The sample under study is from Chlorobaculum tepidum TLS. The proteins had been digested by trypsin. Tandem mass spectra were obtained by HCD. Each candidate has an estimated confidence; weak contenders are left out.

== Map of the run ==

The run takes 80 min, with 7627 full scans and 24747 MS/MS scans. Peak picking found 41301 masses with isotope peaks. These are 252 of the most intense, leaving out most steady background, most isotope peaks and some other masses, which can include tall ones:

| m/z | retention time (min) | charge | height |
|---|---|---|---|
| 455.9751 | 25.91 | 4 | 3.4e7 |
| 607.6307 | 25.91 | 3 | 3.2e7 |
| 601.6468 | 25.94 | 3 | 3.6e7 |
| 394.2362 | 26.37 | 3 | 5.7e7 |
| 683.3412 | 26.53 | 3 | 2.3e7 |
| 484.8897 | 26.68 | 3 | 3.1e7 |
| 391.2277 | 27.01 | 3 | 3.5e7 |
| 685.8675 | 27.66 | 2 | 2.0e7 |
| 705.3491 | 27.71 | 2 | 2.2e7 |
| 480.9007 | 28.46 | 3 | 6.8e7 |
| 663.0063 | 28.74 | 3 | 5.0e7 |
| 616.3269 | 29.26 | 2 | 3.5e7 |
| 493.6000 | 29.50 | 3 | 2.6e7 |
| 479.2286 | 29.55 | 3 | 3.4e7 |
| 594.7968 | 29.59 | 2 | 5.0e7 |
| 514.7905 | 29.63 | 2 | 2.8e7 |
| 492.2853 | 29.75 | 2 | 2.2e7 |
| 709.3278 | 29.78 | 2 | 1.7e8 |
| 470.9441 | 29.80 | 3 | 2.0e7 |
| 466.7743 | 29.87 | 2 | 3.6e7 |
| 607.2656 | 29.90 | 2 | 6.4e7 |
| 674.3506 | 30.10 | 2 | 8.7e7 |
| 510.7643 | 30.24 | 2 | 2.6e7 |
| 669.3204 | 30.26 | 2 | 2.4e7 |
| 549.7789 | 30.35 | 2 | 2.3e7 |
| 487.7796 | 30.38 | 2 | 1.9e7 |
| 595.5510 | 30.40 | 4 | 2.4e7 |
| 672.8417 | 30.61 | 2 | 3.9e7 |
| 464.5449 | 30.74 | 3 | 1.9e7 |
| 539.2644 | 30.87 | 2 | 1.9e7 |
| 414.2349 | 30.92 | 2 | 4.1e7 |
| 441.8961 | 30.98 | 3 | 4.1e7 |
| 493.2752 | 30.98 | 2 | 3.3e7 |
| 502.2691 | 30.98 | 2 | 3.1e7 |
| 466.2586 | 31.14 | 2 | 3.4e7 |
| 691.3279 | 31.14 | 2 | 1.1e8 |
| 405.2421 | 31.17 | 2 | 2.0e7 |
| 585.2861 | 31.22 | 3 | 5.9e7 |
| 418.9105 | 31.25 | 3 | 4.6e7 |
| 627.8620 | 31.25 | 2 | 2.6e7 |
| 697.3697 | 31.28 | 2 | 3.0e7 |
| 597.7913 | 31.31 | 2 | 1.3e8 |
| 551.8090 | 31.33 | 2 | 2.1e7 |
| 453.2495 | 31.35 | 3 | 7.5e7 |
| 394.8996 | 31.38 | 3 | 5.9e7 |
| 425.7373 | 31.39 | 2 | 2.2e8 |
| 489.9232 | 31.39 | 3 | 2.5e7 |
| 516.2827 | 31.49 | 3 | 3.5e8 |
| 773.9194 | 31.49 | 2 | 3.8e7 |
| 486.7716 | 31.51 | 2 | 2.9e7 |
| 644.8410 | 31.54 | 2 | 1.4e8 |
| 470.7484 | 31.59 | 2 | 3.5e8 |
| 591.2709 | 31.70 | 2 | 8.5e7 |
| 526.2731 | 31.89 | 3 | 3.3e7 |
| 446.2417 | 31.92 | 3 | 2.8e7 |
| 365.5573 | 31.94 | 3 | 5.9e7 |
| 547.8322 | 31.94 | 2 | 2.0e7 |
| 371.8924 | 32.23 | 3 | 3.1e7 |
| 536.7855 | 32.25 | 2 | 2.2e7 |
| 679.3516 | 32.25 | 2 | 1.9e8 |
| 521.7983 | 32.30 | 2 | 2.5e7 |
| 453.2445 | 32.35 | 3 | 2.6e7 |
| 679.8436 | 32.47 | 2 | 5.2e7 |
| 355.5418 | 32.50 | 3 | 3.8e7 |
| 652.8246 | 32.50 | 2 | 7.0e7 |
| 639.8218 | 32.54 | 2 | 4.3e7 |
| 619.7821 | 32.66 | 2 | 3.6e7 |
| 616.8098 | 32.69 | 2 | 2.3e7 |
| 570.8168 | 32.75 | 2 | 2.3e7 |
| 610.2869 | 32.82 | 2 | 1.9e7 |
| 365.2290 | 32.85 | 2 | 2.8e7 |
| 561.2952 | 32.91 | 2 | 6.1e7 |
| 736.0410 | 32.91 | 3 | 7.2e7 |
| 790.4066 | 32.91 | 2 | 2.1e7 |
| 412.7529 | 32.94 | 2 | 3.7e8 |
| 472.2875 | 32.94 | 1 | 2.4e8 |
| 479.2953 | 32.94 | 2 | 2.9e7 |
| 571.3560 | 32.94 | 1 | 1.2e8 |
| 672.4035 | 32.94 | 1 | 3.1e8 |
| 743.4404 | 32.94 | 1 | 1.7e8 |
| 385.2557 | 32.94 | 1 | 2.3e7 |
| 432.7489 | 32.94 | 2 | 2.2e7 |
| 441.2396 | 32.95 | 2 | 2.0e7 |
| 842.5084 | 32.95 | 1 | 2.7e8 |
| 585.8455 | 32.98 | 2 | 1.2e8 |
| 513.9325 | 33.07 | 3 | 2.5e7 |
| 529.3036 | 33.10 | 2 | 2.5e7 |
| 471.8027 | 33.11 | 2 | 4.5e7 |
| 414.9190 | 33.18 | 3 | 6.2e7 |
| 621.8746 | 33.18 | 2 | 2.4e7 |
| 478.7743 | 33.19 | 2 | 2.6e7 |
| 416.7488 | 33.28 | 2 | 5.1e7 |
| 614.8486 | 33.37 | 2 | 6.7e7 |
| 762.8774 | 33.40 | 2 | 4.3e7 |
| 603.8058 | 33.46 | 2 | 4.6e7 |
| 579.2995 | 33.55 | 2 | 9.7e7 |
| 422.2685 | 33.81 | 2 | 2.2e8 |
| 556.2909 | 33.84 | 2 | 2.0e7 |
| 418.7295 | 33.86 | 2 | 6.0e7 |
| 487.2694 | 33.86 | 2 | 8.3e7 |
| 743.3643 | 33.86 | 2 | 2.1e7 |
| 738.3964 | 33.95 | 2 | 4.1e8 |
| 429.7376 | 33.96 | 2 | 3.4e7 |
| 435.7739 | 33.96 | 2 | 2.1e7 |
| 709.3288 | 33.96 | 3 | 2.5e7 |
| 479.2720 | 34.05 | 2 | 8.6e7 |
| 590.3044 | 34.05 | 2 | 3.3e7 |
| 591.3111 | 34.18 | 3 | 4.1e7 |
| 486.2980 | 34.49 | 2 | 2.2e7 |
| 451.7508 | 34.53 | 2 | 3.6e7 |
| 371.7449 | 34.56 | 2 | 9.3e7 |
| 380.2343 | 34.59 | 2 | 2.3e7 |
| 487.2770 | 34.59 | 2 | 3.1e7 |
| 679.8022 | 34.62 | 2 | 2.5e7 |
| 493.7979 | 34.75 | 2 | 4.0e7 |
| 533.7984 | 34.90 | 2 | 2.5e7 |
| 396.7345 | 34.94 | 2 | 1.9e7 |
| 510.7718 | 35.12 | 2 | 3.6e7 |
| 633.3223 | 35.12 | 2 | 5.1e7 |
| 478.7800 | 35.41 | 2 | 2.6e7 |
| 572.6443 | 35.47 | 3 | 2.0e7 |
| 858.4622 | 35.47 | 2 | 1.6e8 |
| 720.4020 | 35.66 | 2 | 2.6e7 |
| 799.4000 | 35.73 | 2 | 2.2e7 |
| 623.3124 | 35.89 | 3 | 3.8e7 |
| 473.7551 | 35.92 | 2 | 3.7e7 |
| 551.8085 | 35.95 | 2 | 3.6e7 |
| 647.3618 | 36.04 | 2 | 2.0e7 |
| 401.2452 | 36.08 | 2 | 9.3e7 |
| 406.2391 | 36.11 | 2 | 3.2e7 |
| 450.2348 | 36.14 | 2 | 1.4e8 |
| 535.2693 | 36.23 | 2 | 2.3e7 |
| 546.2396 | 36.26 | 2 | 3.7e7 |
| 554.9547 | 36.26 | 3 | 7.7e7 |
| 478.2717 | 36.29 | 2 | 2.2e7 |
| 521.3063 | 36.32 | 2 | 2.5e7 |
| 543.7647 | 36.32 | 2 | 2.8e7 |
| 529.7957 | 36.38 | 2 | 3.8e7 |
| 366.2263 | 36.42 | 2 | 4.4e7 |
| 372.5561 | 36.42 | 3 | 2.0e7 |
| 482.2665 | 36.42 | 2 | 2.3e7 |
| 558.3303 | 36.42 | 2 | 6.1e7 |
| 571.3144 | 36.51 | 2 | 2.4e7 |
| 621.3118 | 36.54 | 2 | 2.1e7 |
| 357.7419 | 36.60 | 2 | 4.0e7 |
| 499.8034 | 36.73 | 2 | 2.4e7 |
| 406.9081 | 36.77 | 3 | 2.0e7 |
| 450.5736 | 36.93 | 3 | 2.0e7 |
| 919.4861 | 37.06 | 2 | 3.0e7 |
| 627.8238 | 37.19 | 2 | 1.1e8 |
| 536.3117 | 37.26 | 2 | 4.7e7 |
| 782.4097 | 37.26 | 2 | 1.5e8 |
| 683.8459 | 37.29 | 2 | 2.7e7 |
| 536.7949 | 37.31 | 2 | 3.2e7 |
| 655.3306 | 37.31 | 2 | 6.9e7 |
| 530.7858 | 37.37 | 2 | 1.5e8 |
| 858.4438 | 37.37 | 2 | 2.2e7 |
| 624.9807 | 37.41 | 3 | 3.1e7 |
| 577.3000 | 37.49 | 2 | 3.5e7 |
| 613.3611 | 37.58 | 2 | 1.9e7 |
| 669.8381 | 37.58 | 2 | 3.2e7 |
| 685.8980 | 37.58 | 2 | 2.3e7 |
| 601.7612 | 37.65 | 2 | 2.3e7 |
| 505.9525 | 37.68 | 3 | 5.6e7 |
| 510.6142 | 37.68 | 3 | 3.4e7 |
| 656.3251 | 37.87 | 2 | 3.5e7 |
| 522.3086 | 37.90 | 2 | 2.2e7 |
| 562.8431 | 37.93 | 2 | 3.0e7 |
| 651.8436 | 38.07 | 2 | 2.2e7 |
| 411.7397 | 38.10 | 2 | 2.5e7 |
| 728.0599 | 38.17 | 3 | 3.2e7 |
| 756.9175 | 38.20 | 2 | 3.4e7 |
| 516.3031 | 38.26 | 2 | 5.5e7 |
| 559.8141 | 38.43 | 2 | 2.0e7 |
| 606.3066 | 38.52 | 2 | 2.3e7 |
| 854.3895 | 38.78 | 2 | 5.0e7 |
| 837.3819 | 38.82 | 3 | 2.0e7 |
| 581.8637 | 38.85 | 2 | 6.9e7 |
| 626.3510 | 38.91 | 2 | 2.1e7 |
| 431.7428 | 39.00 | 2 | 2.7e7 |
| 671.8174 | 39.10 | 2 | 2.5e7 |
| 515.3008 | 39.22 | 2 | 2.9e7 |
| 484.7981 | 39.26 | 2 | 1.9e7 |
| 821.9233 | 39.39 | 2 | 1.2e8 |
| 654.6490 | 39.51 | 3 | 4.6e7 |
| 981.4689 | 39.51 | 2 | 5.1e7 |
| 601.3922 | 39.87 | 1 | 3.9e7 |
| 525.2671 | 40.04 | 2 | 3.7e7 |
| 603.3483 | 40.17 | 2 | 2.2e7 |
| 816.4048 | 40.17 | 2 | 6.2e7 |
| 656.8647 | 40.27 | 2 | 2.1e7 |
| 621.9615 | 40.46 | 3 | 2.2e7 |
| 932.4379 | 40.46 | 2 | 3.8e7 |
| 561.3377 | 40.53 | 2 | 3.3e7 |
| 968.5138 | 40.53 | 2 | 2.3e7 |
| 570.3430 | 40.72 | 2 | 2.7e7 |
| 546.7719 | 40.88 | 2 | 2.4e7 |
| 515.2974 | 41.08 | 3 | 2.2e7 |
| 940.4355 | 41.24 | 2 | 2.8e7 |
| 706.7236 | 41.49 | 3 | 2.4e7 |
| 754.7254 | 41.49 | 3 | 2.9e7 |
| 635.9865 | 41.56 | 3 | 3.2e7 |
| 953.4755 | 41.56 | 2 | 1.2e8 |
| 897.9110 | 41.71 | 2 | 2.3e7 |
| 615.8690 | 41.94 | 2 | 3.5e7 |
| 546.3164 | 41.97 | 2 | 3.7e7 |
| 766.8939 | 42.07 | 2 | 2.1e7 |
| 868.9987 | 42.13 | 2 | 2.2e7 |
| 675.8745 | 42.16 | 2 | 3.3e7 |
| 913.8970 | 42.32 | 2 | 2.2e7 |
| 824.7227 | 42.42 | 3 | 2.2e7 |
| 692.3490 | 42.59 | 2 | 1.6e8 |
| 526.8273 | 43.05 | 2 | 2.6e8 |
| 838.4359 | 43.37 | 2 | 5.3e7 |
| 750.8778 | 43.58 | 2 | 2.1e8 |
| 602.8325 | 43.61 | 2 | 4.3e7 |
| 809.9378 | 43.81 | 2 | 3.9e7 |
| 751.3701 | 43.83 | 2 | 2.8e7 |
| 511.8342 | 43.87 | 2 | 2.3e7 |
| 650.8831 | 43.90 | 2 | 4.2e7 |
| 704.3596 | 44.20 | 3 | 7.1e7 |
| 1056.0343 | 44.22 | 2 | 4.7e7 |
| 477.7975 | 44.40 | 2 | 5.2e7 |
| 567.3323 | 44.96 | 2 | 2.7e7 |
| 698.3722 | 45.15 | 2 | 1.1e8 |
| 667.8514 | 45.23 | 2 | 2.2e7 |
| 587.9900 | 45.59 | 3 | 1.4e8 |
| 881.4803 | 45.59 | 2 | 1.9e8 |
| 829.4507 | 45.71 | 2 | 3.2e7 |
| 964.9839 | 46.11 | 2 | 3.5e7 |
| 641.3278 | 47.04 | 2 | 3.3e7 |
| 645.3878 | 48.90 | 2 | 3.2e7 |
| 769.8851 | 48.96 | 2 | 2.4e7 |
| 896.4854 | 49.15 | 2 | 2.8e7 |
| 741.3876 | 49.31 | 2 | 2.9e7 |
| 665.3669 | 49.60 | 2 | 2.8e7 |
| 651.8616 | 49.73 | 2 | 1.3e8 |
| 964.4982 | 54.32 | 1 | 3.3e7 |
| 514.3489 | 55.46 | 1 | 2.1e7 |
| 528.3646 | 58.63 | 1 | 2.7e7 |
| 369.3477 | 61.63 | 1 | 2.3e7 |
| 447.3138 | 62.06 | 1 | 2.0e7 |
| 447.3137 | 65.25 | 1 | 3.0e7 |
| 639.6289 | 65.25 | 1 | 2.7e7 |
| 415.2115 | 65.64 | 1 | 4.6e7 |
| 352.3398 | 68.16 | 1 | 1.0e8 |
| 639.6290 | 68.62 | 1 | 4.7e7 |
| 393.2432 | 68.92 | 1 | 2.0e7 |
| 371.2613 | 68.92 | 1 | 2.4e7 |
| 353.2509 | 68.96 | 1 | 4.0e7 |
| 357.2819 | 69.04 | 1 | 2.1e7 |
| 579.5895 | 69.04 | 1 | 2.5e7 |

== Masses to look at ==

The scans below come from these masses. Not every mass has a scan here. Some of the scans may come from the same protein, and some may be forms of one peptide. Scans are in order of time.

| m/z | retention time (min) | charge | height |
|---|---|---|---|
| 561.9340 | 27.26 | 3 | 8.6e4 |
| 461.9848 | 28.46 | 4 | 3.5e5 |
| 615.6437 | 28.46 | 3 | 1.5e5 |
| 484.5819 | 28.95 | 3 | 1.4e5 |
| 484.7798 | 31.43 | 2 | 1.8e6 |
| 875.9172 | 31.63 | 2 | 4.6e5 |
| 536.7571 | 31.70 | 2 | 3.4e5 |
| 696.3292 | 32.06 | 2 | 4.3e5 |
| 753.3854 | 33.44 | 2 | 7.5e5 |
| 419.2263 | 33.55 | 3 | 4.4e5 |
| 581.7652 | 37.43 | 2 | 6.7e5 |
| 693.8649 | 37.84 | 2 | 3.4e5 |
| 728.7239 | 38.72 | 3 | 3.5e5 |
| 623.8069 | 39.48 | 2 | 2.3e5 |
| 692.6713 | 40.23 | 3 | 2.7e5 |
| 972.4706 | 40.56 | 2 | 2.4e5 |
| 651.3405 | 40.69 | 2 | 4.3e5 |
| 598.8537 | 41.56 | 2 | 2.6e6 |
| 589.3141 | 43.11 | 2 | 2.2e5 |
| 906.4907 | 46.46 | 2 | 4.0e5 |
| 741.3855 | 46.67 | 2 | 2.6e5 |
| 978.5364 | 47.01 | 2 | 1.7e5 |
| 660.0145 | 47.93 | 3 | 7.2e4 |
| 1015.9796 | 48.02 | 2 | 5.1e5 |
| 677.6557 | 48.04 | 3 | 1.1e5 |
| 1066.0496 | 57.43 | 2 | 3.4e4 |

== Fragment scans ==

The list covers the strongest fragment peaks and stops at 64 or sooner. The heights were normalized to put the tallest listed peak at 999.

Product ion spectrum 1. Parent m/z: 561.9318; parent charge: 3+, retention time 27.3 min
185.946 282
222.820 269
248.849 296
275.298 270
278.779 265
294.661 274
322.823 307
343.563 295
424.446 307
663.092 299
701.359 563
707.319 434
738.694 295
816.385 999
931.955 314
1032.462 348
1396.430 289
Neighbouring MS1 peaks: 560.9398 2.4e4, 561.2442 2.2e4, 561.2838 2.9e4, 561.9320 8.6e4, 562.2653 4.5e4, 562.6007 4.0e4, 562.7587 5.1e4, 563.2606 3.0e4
Best hit: IRTGESGDESLYNKD
Conf.: 60%
Interpreted peaks: 701.359 b7 | 816.385 b8 | 1032.462 b10

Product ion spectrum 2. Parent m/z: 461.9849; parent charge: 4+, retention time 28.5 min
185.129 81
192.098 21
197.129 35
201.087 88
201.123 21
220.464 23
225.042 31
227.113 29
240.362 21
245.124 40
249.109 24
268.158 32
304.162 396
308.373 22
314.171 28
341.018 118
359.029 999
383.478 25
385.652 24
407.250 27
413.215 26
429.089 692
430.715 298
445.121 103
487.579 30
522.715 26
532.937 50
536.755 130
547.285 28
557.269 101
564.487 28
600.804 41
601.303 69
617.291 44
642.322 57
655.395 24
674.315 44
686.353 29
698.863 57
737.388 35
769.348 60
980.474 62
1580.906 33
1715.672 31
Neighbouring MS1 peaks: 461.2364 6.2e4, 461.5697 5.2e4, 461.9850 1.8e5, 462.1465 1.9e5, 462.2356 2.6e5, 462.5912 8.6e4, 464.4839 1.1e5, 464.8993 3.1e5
Best hit: AIAELM(ox)KPDSRPTDER
Conf.: 99%
Interpreted peaks: 185.129 b2 | 304.162 y2 | 314.171 int IAE | 430.715 y7++ | 487.579 y12+++ | 536.755 y9++ | 600.804 y10++ | 617.291 y5 | 642.322 y11-CH4SO++ | 674.315 y11++

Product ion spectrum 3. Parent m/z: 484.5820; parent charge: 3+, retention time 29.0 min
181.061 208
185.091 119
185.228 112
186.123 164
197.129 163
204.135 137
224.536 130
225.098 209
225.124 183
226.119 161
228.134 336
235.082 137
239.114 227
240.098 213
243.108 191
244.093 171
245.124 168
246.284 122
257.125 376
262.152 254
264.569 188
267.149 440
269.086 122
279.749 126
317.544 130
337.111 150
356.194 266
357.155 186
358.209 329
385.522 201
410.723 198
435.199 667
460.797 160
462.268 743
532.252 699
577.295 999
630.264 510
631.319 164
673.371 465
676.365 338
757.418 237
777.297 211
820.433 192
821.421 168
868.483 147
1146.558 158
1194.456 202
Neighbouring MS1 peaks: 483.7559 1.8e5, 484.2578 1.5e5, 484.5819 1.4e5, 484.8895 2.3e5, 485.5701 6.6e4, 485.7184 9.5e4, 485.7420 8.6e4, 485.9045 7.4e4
Best hit: RYDPVTGQM(ox)LQK
Conf.: 90%
Interpreted peaks: 435.199 b3 | 532.252 b4 | 631.319 b5 | 757.418 y7-CH4SO | 821.421 y7
Probably mixed in: FSHGGSGM(ox)VDSISR (3+, m/z 484.89): 262.152 y2 | 462.268 y4 | 577.295 y5 | 630.264 b7 | 676.365 y6 | 777.297 b8

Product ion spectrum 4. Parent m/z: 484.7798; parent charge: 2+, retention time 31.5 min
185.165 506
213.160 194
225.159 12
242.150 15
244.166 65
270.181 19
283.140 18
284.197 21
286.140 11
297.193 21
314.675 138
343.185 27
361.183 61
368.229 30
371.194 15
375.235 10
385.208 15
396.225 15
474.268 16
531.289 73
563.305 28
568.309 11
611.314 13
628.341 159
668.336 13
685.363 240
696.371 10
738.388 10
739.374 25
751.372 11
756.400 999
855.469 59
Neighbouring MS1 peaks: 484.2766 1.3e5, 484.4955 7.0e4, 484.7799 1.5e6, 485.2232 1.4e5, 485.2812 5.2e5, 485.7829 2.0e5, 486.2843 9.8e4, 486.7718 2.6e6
Best hit: LVAGPGIGER
Conf.: 99%
Interpreted peaks: 185.165 a2 | 213.160 b2 | 283.140 int AGPG | 284.197 b3 | 314.675 y6++ | 343.185 y7++ | 361.183 y3 | 474.268 y4 | 531.289 y5 | 611.314 y6-NH3 | 628.341 y6 | 668.336 y7-NH3 | 685.363 y7 | 738.388 y8-H2O | 739.374 y8-NH3 | 756.400 y8 | 855.469 y9

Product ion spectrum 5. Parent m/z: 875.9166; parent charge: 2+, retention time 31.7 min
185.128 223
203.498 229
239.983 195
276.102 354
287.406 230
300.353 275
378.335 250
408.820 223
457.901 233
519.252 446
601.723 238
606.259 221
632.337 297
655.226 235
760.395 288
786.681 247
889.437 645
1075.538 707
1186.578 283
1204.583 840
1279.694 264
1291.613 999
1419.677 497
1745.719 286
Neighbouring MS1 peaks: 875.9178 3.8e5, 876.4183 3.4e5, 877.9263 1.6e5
Best hit: AIM(ox)QSESVEQLSQER
Conf.: 99%
Interpreted peaks: 185.128 b2 | 276.102 int M(ox)Q | 519.252 y4 | 632.337 y5 | 760.395 y6 | 889.437 y7 | 1075.538 y9 | 1186.578 y10-H2O | 1204.583 y10 | 1291.613 y11 | 1419.677 y12

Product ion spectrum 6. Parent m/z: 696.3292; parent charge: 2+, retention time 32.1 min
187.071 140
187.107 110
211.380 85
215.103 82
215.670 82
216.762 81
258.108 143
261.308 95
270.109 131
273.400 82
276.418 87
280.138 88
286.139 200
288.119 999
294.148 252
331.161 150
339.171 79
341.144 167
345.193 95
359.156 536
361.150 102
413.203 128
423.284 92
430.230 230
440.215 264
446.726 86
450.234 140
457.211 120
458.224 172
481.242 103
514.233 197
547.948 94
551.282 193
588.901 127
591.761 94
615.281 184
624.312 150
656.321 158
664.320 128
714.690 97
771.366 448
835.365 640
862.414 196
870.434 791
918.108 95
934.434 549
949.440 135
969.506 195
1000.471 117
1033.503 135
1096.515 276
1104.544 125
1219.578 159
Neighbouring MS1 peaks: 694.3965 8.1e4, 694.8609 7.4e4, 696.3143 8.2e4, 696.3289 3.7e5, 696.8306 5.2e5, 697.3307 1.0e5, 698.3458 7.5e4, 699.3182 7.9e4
Best hit: TADAVVGYTGYM(ox)K
Conf.: 99%
Interpreted peaks: 187.071 int AD | 258.108 int ADA | 270.109 b3-H2O | 286.139 int DAV | 288.119 b3 | 294.148 y2 | 331.161 a4 | 341.144 b4-H2O | 359.156 b4 | 430.230 a5 | 440.215 b5-H2O | 450.234 y4-CH4SO | 457.211 y3 | 458.224 b5 | 514.233 y4 | 551.282 y5-CH4SO | 615.281 y5 | 771.366 y7-CH4SO | 835.365 y7 | 870.434 y8-CH4SO | 934.434 y8 | 969.506 y9-CH4SO | 1033.503 y9 | 1104.544 y10

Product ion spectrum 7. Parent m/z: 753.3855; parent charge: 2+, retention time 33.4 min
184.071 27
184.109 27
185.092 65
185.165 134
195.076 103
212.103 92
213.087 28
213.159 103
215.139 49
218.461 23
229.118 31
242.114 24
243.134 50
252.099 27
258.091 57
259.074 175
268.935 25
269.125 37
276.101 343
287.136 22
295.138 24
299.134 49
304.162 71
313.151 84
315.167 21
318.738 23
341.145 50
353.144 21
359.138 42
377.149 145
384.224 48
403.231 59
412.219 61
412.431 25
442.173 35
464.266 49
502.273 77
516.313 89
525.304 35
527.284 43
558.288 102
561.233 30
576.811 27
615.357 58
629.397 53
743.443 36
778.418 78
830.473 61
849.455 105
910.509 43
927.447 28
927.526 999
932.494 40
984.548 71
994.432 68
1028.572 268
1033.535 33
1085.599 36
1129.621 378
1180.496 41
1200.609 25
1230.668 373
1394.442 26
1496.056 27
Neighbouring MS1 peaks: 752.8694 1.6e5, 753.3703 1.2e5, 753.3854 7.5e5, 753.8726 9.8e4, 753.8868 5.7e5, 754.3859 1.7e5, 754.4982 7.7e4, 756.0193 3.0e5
Best hit: M(ox)QTTTPSNIIVER
Conf.: 99%
Interpreted peaks: 185.092 int PS | 185.165 int IV-CO | 212.103 b2-CH4SO | 213.159 int IV | 229.118 int VE | 258.091 b2-H2O | 259.074 b2-NH3 | 276.101 b2 | 287.136 y2-NH3 | 299.134 int PSN | 304.162 y2 | 313.151 b3-CH4SO | 315.167 int SNI | 359.138 b3-H2O | 377.149 b3 | 403.231 y3 | 412.219 int PSNI | 464.266 y8++ | 516.313 y4 | 525.304 int PSNII | 561.233 b5-H2O | 629.397 y5 | 743.443 y6 | 830.473 y7 | 927.526 y8 | 1028.572 y9 | 1129.621 y10 | 1230.668 y11

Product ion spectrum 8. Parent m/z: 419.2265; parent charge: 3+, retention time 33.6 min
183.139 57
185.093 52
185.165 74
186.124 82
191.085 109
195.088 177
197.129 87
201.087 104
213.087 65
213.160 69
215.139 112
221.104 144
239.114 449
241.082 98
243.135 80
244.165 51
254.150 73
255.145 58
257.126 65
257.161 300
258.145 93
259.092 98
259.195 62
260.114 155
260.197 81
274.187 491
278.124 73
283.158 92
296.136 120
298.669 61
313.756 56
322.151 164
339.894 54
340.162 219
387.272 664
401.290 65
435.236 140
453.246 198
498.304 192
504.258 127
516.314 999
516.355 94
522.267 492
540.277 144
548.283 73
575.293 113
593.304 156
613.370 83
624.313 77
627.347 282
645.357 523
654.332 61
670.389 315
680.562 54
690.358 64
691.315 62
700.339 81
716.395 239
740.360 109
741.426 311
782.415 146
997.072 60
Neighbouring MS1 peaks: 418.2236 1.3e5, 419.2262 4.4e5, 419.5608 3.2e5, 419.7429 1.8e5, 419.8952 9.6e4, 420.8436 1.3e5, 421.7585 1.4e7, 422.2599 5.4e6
Best hit: HTTLSAEEIVR
Conf.: 99%
Interpreted peaks: 185.165 int IV-CO | 197.129 int TL-H2O | 201.087 int AE | 213.160 int IV | 215.139 int TL | 221.104 b2-H2O | 239.114 b2 | 241.082 int EE-H2O | 243.135 int EI | 257.161 y2-NH3 | 259.092 int EE | 274.187 y2 | 322.151 b3-H2O | 340.162 b3 | 387.272 y3 | 435.236 b4-H2O | 453.246 b4 | 498.304 y4-H2O | 516.314 y4 | 522.267 b5-H2O | 540.277 b5 | 593.304 b6-H2O | 627.347 y5-H2O | 645.357 y5 | 716.395 y6 | 740.360 b7

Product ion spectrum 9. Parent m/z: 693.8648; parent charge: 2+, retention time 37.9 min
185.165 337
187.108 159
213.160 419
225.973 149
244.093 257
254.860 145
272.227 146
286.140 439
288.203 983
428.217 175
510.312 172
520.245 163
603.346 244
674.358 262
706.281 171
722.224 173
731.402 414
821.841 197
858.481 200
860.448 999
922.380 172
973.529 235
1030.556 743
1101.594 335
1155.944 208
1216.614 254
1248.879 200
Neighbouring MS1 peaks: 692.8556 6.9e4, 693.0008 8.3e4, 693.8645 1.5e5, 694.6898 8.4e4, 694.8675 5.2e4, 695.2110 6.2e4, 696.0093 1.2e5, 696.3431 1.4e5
Best hit: VADAGLEQSIDLR
Conf.: 99%
Interpreted peaks: 244.093 int DAG | 286.140 b3 | 288.203 y2 | 428.217 int GLEQ | 603.346 y5 | 731.402 y6 | 860.448 y7 | 973.529 y8 | 1030.556 y9 | 1101.594 y10 | 1216.614 y11

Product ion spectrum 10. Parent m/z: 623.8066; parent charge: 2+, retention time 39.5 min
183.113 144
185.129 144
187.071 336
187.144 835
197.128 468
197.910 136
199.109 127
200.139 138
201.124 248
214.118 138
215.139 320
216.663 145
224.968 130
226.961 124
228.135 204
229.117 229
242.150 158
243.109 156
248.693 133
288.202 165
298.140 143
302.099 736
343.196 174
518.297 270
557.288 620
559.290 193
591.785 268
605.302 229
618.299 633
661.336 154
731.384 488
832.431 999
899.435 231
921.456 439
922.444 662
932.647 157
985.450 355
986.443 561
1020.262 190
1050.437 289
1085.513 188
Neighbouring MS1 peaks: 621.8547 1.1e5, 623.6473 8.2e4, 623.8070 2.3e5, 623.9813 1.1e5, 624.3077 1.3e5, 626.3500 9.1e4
Best hit: ADDLTIWEQR
Conf.: 99%
Interpreted peaks: 187.071 b2 | 302.099 b3 | 618.299 y4 | 731.384 y5 | 832.431 y6

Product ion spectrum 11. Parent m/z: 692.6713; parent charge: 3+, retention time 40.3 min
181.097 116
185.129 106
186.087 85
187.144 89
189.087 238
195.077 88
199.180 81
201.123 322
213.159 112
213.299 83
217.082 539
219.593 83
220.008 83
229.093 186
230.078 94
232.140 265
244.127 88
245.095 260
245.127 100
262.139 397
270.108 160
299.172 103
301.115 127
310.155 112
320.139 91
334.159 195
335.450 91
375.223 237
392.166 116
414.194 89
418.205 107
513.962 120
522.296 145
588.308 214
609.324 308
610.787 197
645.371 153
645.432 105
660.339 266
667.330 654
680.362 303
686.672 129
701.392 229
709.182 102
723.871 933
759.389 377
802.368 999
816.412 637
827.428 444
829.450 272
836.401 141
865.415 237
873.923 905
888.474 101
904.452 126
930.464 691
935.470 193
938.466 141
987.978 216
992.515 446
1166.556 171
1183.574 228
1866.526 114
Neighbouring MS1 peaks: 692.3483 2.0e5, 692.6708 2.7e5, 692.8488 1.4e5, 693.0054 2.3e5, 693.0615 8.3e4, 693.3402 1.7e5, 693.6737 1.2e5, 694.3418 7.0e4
Best hit: TDLDNAILFRDPENEASR
Conf.: 99%
Interpreted peaks: 185.129 int AI | 186.087 int NA | 189.087 a2 | 217.082 b2 | 230.078 int DN | 245.127 y2-NH3 | 299.172 int NAI | 301.115 int DNA | 610.787 y10++ | 667.330 y11++ | 686.672 prec-H2O+++ | 723.871 y12++ | 759.389 y13++ | 802.368 y7 | 816.412 y14++ | 865.415 y15-NH3++ | 873.923 y15++ | 930.464 y16++ | 987.978 y17++
Probably mixed in: M(ox)PFYQIVAADGR (2+, m/z 692.34): 232.140 y2 | 245.095 b2 | 392.166 b3 | 418.205 y4 | 588.308 y6 | 701.392 y7 | 829.450 y8 | 992.515 y9

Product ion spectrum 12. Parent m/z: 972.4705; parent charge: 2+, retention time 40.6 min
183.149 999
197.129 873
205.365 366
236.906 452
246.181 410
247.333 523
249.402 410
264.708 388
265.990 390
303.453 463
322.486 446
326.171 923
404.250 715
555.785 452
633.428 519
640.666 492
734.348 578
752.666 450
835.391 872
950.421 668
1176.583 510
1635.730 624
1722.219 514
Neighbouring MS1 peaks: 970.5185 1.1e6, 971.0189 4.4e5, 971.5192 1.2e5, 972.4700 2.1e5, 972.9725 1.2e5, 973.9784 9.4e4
Best hit: unassigned

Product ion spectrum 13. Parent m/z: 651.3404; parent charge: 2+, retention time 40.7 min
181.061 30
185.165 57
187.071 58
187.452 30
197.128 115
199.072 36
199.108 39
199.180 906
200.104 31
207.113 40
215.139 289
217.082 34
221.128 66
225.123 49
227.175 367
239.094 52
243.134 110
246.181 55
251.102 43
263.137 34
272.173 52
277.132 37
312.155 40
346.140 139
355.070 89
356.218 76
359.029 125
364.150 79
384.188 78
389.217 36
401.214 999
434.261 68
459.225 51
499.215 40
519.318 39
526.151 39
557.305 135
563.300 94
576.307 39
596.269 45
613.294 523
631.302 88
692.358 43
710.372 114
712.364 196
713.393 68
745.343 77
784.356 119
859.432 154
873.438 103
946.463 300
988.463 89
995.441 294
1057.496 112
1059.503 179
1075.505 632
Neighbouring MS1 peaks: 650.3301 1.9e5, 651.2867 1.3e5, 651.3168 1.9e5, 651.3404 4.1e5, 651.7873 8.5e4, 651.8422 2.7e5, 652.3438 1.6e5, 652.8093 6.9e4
Best hit: LIESFVPDPER
Conf.: 99%
Interpreted peaks: 197.128 int VP | 199.072 int ES-H2O | 199.180 a2 | 217.082 int ES | 227.175 b2 | 312.155 int VPD | 346.140 int ESF-H2O | 356.218 b3 | 364.150 int ESF | 384.188 y3-NH3 | 401.214 y3 | 459.225 int FVPD | 499.215 y4-NH3 | 596.269 y5-NH3 | 613.294 y5 | 712.364 y6 | 859.432 y7 | 946.463 y8 | 1057.496 y9-H2O | 1075.505 y9
Probably mixed in: ELADYFESTVK (2+, m/z 651.32): 243.134 b2 | 246.181 y2 | 434.261 y4 | 563.300 y5 | 710.372 y6 | 873.438 y7 | 988.463 y8 | 1059.503 y9

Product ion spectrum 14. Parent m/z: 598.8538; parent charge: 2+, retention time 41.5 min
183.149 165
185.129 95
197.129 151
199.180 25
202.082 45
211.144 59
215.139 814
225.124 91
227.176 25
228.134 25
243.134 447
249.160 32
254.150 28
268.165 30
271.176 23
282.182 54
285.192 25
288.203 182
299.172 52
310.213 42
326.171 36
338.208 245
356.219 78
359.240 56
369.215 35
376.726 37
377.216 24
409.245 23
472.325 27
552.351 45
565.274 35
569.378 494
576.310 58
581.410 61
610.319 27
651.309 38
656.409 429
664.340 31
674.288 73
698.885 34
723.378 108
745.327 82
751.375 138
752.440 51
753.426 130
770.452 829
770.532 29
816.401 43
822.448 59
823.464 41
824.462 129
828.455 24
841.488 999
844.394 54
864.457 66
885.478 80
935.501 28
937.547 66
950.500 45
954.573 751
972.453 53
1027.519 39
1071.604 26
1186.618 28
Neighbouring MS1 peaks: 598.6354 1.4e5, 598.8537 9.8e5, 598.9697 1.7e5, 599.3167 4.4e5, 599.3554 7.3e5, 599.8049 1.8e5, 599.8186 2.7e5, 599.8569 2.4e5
Best hit: EILANSPLAIR
Conf.: 99%
Interpreted peaks: 183.149 int PL-CO | 185.129 int LA | 199.180 int IL-CO | 202.082 int NS | 211.144 int PL | 215.139 a2 | 225.124 b2-H2O | 227.176 int IL | 243.134 b2 | 271.176 y2-NH3 | 282.182 int PLA | 285.192 y5++ | 288.203 y2 | 299.172 int LAN | 338.208 b3-H2O | 356.219 b3 | 359.240 y3 | 369.215 int SPLA | 376.726 y7-H2O++ | 377.216 y7-NH3++ | 409.245 b4-H2O | 472.325 y4 | 552.351 y5-NH3 | 569.378 y5 | 610.319 b6-H2O | 656.409 y6 | 752.440 y7-H2O | 753.426 y7-NH3 | 770.452 y7 | 824.462 y8-NH3 | 841.488 y8 | 937.547 y9-NH3 | 954.573 y9
Probably mixed in: VAYISVFEGGR (2+, m/z 599.32): 565.274 y5 | 664.340 y6 | 751.375 y7 | 864.457 y8 | 1027.519 y9

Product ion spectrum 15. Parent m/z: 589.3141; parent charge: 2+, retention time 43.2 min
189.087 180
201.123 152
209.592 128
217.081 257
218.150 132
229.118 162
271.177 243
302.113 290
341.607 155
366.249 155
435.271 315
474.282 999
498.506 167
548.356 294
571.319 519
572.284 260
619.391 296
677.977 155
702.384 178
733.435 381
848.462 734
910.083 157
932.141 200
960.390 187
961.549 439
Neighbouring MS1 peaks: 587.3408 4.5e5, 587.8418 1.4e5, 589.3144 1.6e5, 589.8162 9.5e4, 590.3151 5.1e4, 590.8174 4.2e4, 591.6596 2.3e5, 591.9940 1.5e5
Best hit: TDLDNAILFR
Conf.: 99%
Interpreted peaks: 189.087 a2 | 201.123 int DL-CO | 217.081 b2 | 229.118 int DL | 435.271 y3 | 548.356 y4 | 619.391 y5 | 733.435 y6 | 848.462 y7 | 961.549 y8

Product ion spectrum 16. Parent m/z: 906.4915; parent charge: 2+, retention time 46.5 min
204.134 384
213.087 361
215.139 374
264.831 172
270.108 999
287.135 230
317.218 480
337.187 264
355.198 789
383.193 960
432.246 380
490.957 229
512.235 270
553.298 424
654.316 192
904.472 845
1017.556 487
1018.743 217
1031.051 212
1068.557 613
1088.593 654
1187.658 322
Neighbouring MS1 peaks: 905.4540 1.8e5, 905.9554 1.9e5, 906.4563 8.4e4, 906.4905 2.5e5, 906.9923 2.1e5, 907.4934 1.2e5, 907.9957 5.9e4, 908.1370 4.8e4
Best hit: ELPDGLVAIGGGSTIDLGK
Conf.: 90%
Interpreted peaks: 204.134 y2 | 213.087 int PD | 215.139 a2 | 270.108 int PDG | 317.218 y3 | 383.193 int LPDG | 432.246 y4 | 512.235 b5 | 553.298 int PDGLVA | 904.472 y10 | 1017.556 y11 | 1088.593 y12 | 1187.658 y13

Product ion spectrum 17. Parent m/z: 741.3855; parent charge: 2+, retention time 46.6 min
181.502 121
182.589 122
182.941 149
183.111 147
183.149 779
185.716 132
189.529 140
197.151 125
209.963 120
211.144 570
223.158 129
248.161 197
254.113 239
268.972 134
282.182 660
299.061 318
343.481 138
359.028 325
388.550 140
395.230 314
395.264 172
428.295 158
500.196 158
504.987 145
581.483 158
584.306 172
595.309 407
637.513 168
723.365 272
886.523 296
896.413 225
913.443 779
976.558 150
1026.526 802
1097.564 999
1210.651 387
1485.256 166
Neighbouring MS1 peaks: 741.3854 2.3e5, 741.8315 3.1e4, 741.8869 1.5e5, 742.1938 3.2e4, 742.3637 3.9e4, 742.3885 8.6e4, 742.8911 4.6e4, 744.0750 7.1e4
Best hit: no confident match

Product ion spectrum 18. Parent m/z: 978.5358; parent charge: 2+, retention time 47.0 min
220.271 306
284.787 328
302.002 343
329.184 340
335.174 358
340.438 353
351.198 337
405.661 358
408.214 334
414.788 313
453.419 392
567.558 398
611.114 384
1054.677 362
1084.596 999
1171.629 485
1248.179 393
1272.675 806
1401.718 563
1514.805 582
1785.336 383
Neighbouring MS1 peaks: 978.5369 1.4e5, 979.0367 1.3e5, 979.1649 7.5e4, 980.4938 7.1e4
Best hit: AISGILETSPGLSVEEVVR
Conf.: 90%
Interpreted peaks: 329.184 b4 | 1084.596 y10 | 1171.629 y11 | 1272.675 y12 | 1401.718 y13 | 1514.805 y14

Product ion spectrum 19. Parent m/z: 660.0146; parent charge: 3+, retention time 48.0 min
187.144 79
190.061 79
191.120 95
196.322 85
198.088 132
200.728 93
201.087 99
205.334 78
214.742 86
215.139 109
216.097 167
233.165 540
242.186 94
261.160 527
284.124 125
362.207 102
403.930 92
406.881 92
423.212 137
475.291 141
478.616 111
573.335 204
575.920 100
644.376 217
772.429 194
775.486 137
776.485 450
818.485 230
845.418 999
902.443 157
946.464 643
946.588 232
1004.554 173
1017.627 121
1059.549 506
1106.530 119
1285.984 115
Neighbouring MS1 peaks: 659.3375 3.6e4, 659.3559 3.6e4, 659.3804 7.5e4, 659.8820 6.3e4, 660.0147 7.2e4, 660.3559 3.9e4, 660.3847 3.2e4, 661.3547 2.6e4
Best hit: YGAEPETVVFLQATSPLR
Conf.: 60%
Interpreted peaks: 573.335 y5 | 644.376 y6 | 772.429 y7 | 946.464 b9

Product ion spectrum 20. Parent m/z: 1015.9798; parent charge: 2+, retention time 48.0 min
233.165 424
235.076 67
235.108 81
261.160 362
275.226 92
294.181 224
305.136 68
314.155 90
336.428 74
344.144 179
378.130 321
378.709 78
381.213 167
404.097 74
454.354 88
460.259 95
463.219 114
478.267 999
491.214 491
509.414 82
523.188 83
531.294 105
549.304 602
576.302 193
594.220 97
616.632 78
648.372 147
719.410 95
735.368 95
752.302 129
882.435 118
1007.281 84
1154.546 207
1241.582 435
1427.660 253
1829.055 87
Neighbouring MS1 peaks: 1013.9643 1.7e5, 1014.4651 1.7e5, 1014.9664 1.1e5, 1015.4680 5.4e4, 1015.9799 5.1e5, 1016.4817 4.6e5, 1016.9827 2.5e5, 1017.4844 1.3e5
Best hit: LFDDIWSGSQM(diox)AVAPSFK
Conf.: 90%
Interpreted peaks: 233.165 a2 | 235.076 int M(diox)A | 235.108 int SF | 261.160 b2 | 294.181 y2 | 344.144 int DDI | 378.130 int FDD | 381.213 y3 | 460.259 y4-H2O | 463.219 a4 | 478.267 y4 | 491.214 b4 | 531.294 y5-H2O | 549.304 y5 | 648.372 y6 | 719.410 y7 | 882.435 y8 | 1154.546 y11 | 1241.582 y12 | 1427.660 y13

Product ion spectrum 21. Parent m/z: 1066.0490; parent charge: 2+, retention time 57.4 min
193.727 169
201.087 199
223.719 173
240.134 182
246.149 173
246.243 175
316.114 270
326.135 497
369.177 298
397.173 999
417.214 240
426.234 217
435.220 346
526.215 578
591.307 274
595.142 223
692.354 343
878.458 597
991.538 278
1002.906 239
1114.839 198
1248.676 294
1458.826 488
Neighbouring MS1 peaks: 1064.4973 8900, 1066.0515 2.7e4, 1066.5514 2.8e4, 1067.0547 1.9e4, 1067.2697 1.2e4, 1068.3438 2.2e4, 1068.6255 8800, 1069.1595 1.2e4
Best hit: (pyro)-QVDAEFPLGSLISVTGVSGSGK
Conf.: 90%
Interpreted peaks: 201.087 int AE | 316.114 int DAE | 326.135 b3 | 369.177 a4 | 397.173 b4 | 417.214 y5-H2O | 435.220 y5 | 526.215 b5 | 591.307 y7 | 692.354 y8 | 878.458 y10 | 991.538 y11 | 1248.676 y14 | 1458.826 y16

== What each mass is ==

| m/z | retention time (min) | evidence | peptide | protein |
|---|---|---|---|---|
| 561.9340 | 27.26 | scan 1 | IRTGESGDESLYNKD (uncertain) | P-II family protein (Q8KF33), if the peptide is right |
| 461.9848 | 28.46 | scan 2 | AIAELM(ox)KPDSRPTDER | cbiCH |
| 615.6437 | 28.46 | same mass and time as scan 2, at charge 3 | AIAELM(ox)KPDSRPTDER | cbiCH |
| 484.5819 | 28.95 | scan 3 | RYDPVTGQM(ox)LQK | uvrA1 |
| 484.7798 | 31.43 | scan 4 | LVAGPGIGER | uvrA1 |
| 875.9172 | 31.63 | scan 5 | AIM(ox)QSESVEQLSQER | CBS domain protein (Q8KDK9) |
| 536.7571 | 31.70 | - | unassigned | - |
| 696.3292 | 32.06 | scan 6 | TADAVVGYTGYM(ox)K | cbiCH |
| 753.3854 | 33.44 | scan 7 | M(ox)QTTTPSNIIVER | CBS domain protein (Q8KDK9) |
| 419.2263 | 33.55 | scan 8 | HTTLSAEEIVR | hslV |
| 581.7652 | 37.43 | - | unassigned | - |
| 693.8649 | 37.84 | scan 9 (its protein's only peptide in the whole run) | VADAGLEQSIDLR | Methyltransferase, putative (Q8KFE4) (rests on one peptide) |
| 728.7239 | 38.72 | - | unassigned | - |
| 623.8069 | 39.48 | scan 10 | ADDLTIWEQR | neuA |
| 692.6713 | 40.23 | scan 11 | TDLDNAILFRDPENEASR | CBS domain protein (Q8KDK9) |
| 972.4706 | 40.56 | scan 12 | unassigned | - |
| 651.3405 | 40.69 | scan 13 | LIESFVPDPER | HD/PDEase domain-containing protein (Q8KB83) |
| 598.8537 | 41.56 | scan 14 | EILANSPLAIR | menB |
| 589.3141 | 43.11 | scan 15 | TDLDNAILFR | CBS domain protein (Q8KDK9) |
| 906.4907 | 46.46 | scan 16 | ELPDGLVAIGGGSTIDLGK | Alcohol dehydrogenase, iron-containing (Q8KDA2) |
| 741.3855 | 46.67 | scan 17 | unassigned | - |
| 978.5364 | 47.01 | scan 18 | AISGILETSPGLSVEEVVR | ruvA |
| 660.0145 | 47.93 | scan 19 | YGAEPETVVFLQATSPLR (uncertain) | neuA, if the peptide is right |
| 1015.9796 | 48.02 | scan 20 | LFDDIWSGSQM(diox)AVAPSFK | Heat shock protein, HSP20 family (Q8KEP2) |
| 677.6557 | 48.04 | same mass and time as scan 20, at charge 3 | LFDDIWSGSQM(diox)AVAPSFK | Heat shock protein, HSP20 family (Q8KEP2) |
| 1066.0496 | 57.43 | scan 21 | (pyro)-QVDAEFPLGSLISVTGVSGSGK | uvrA1 |

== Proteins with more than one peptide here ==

- Scans 2 and 6: 2 peptides of Precorrin-3B C17-methyltransferase/precorrin-8X methylmutase (cbiCH, Q8KFE0). These scans cover residues 39-51 and 277-292 of its 479 residues.
- Scans 3, 4 and 21: 3 peptides of UvrABC system protein A (uvrA1, Q8KBU3). These scans cover residues 120-131, 209-218 and 628-649 of its 950 residues.
- Scans 5, 7, 11 and 15: 4 peptides of CBS domain protein (CT1038, Q8KDK9). These scans cover residues 1-13, 308-322 and 394-411 of its 653 residues.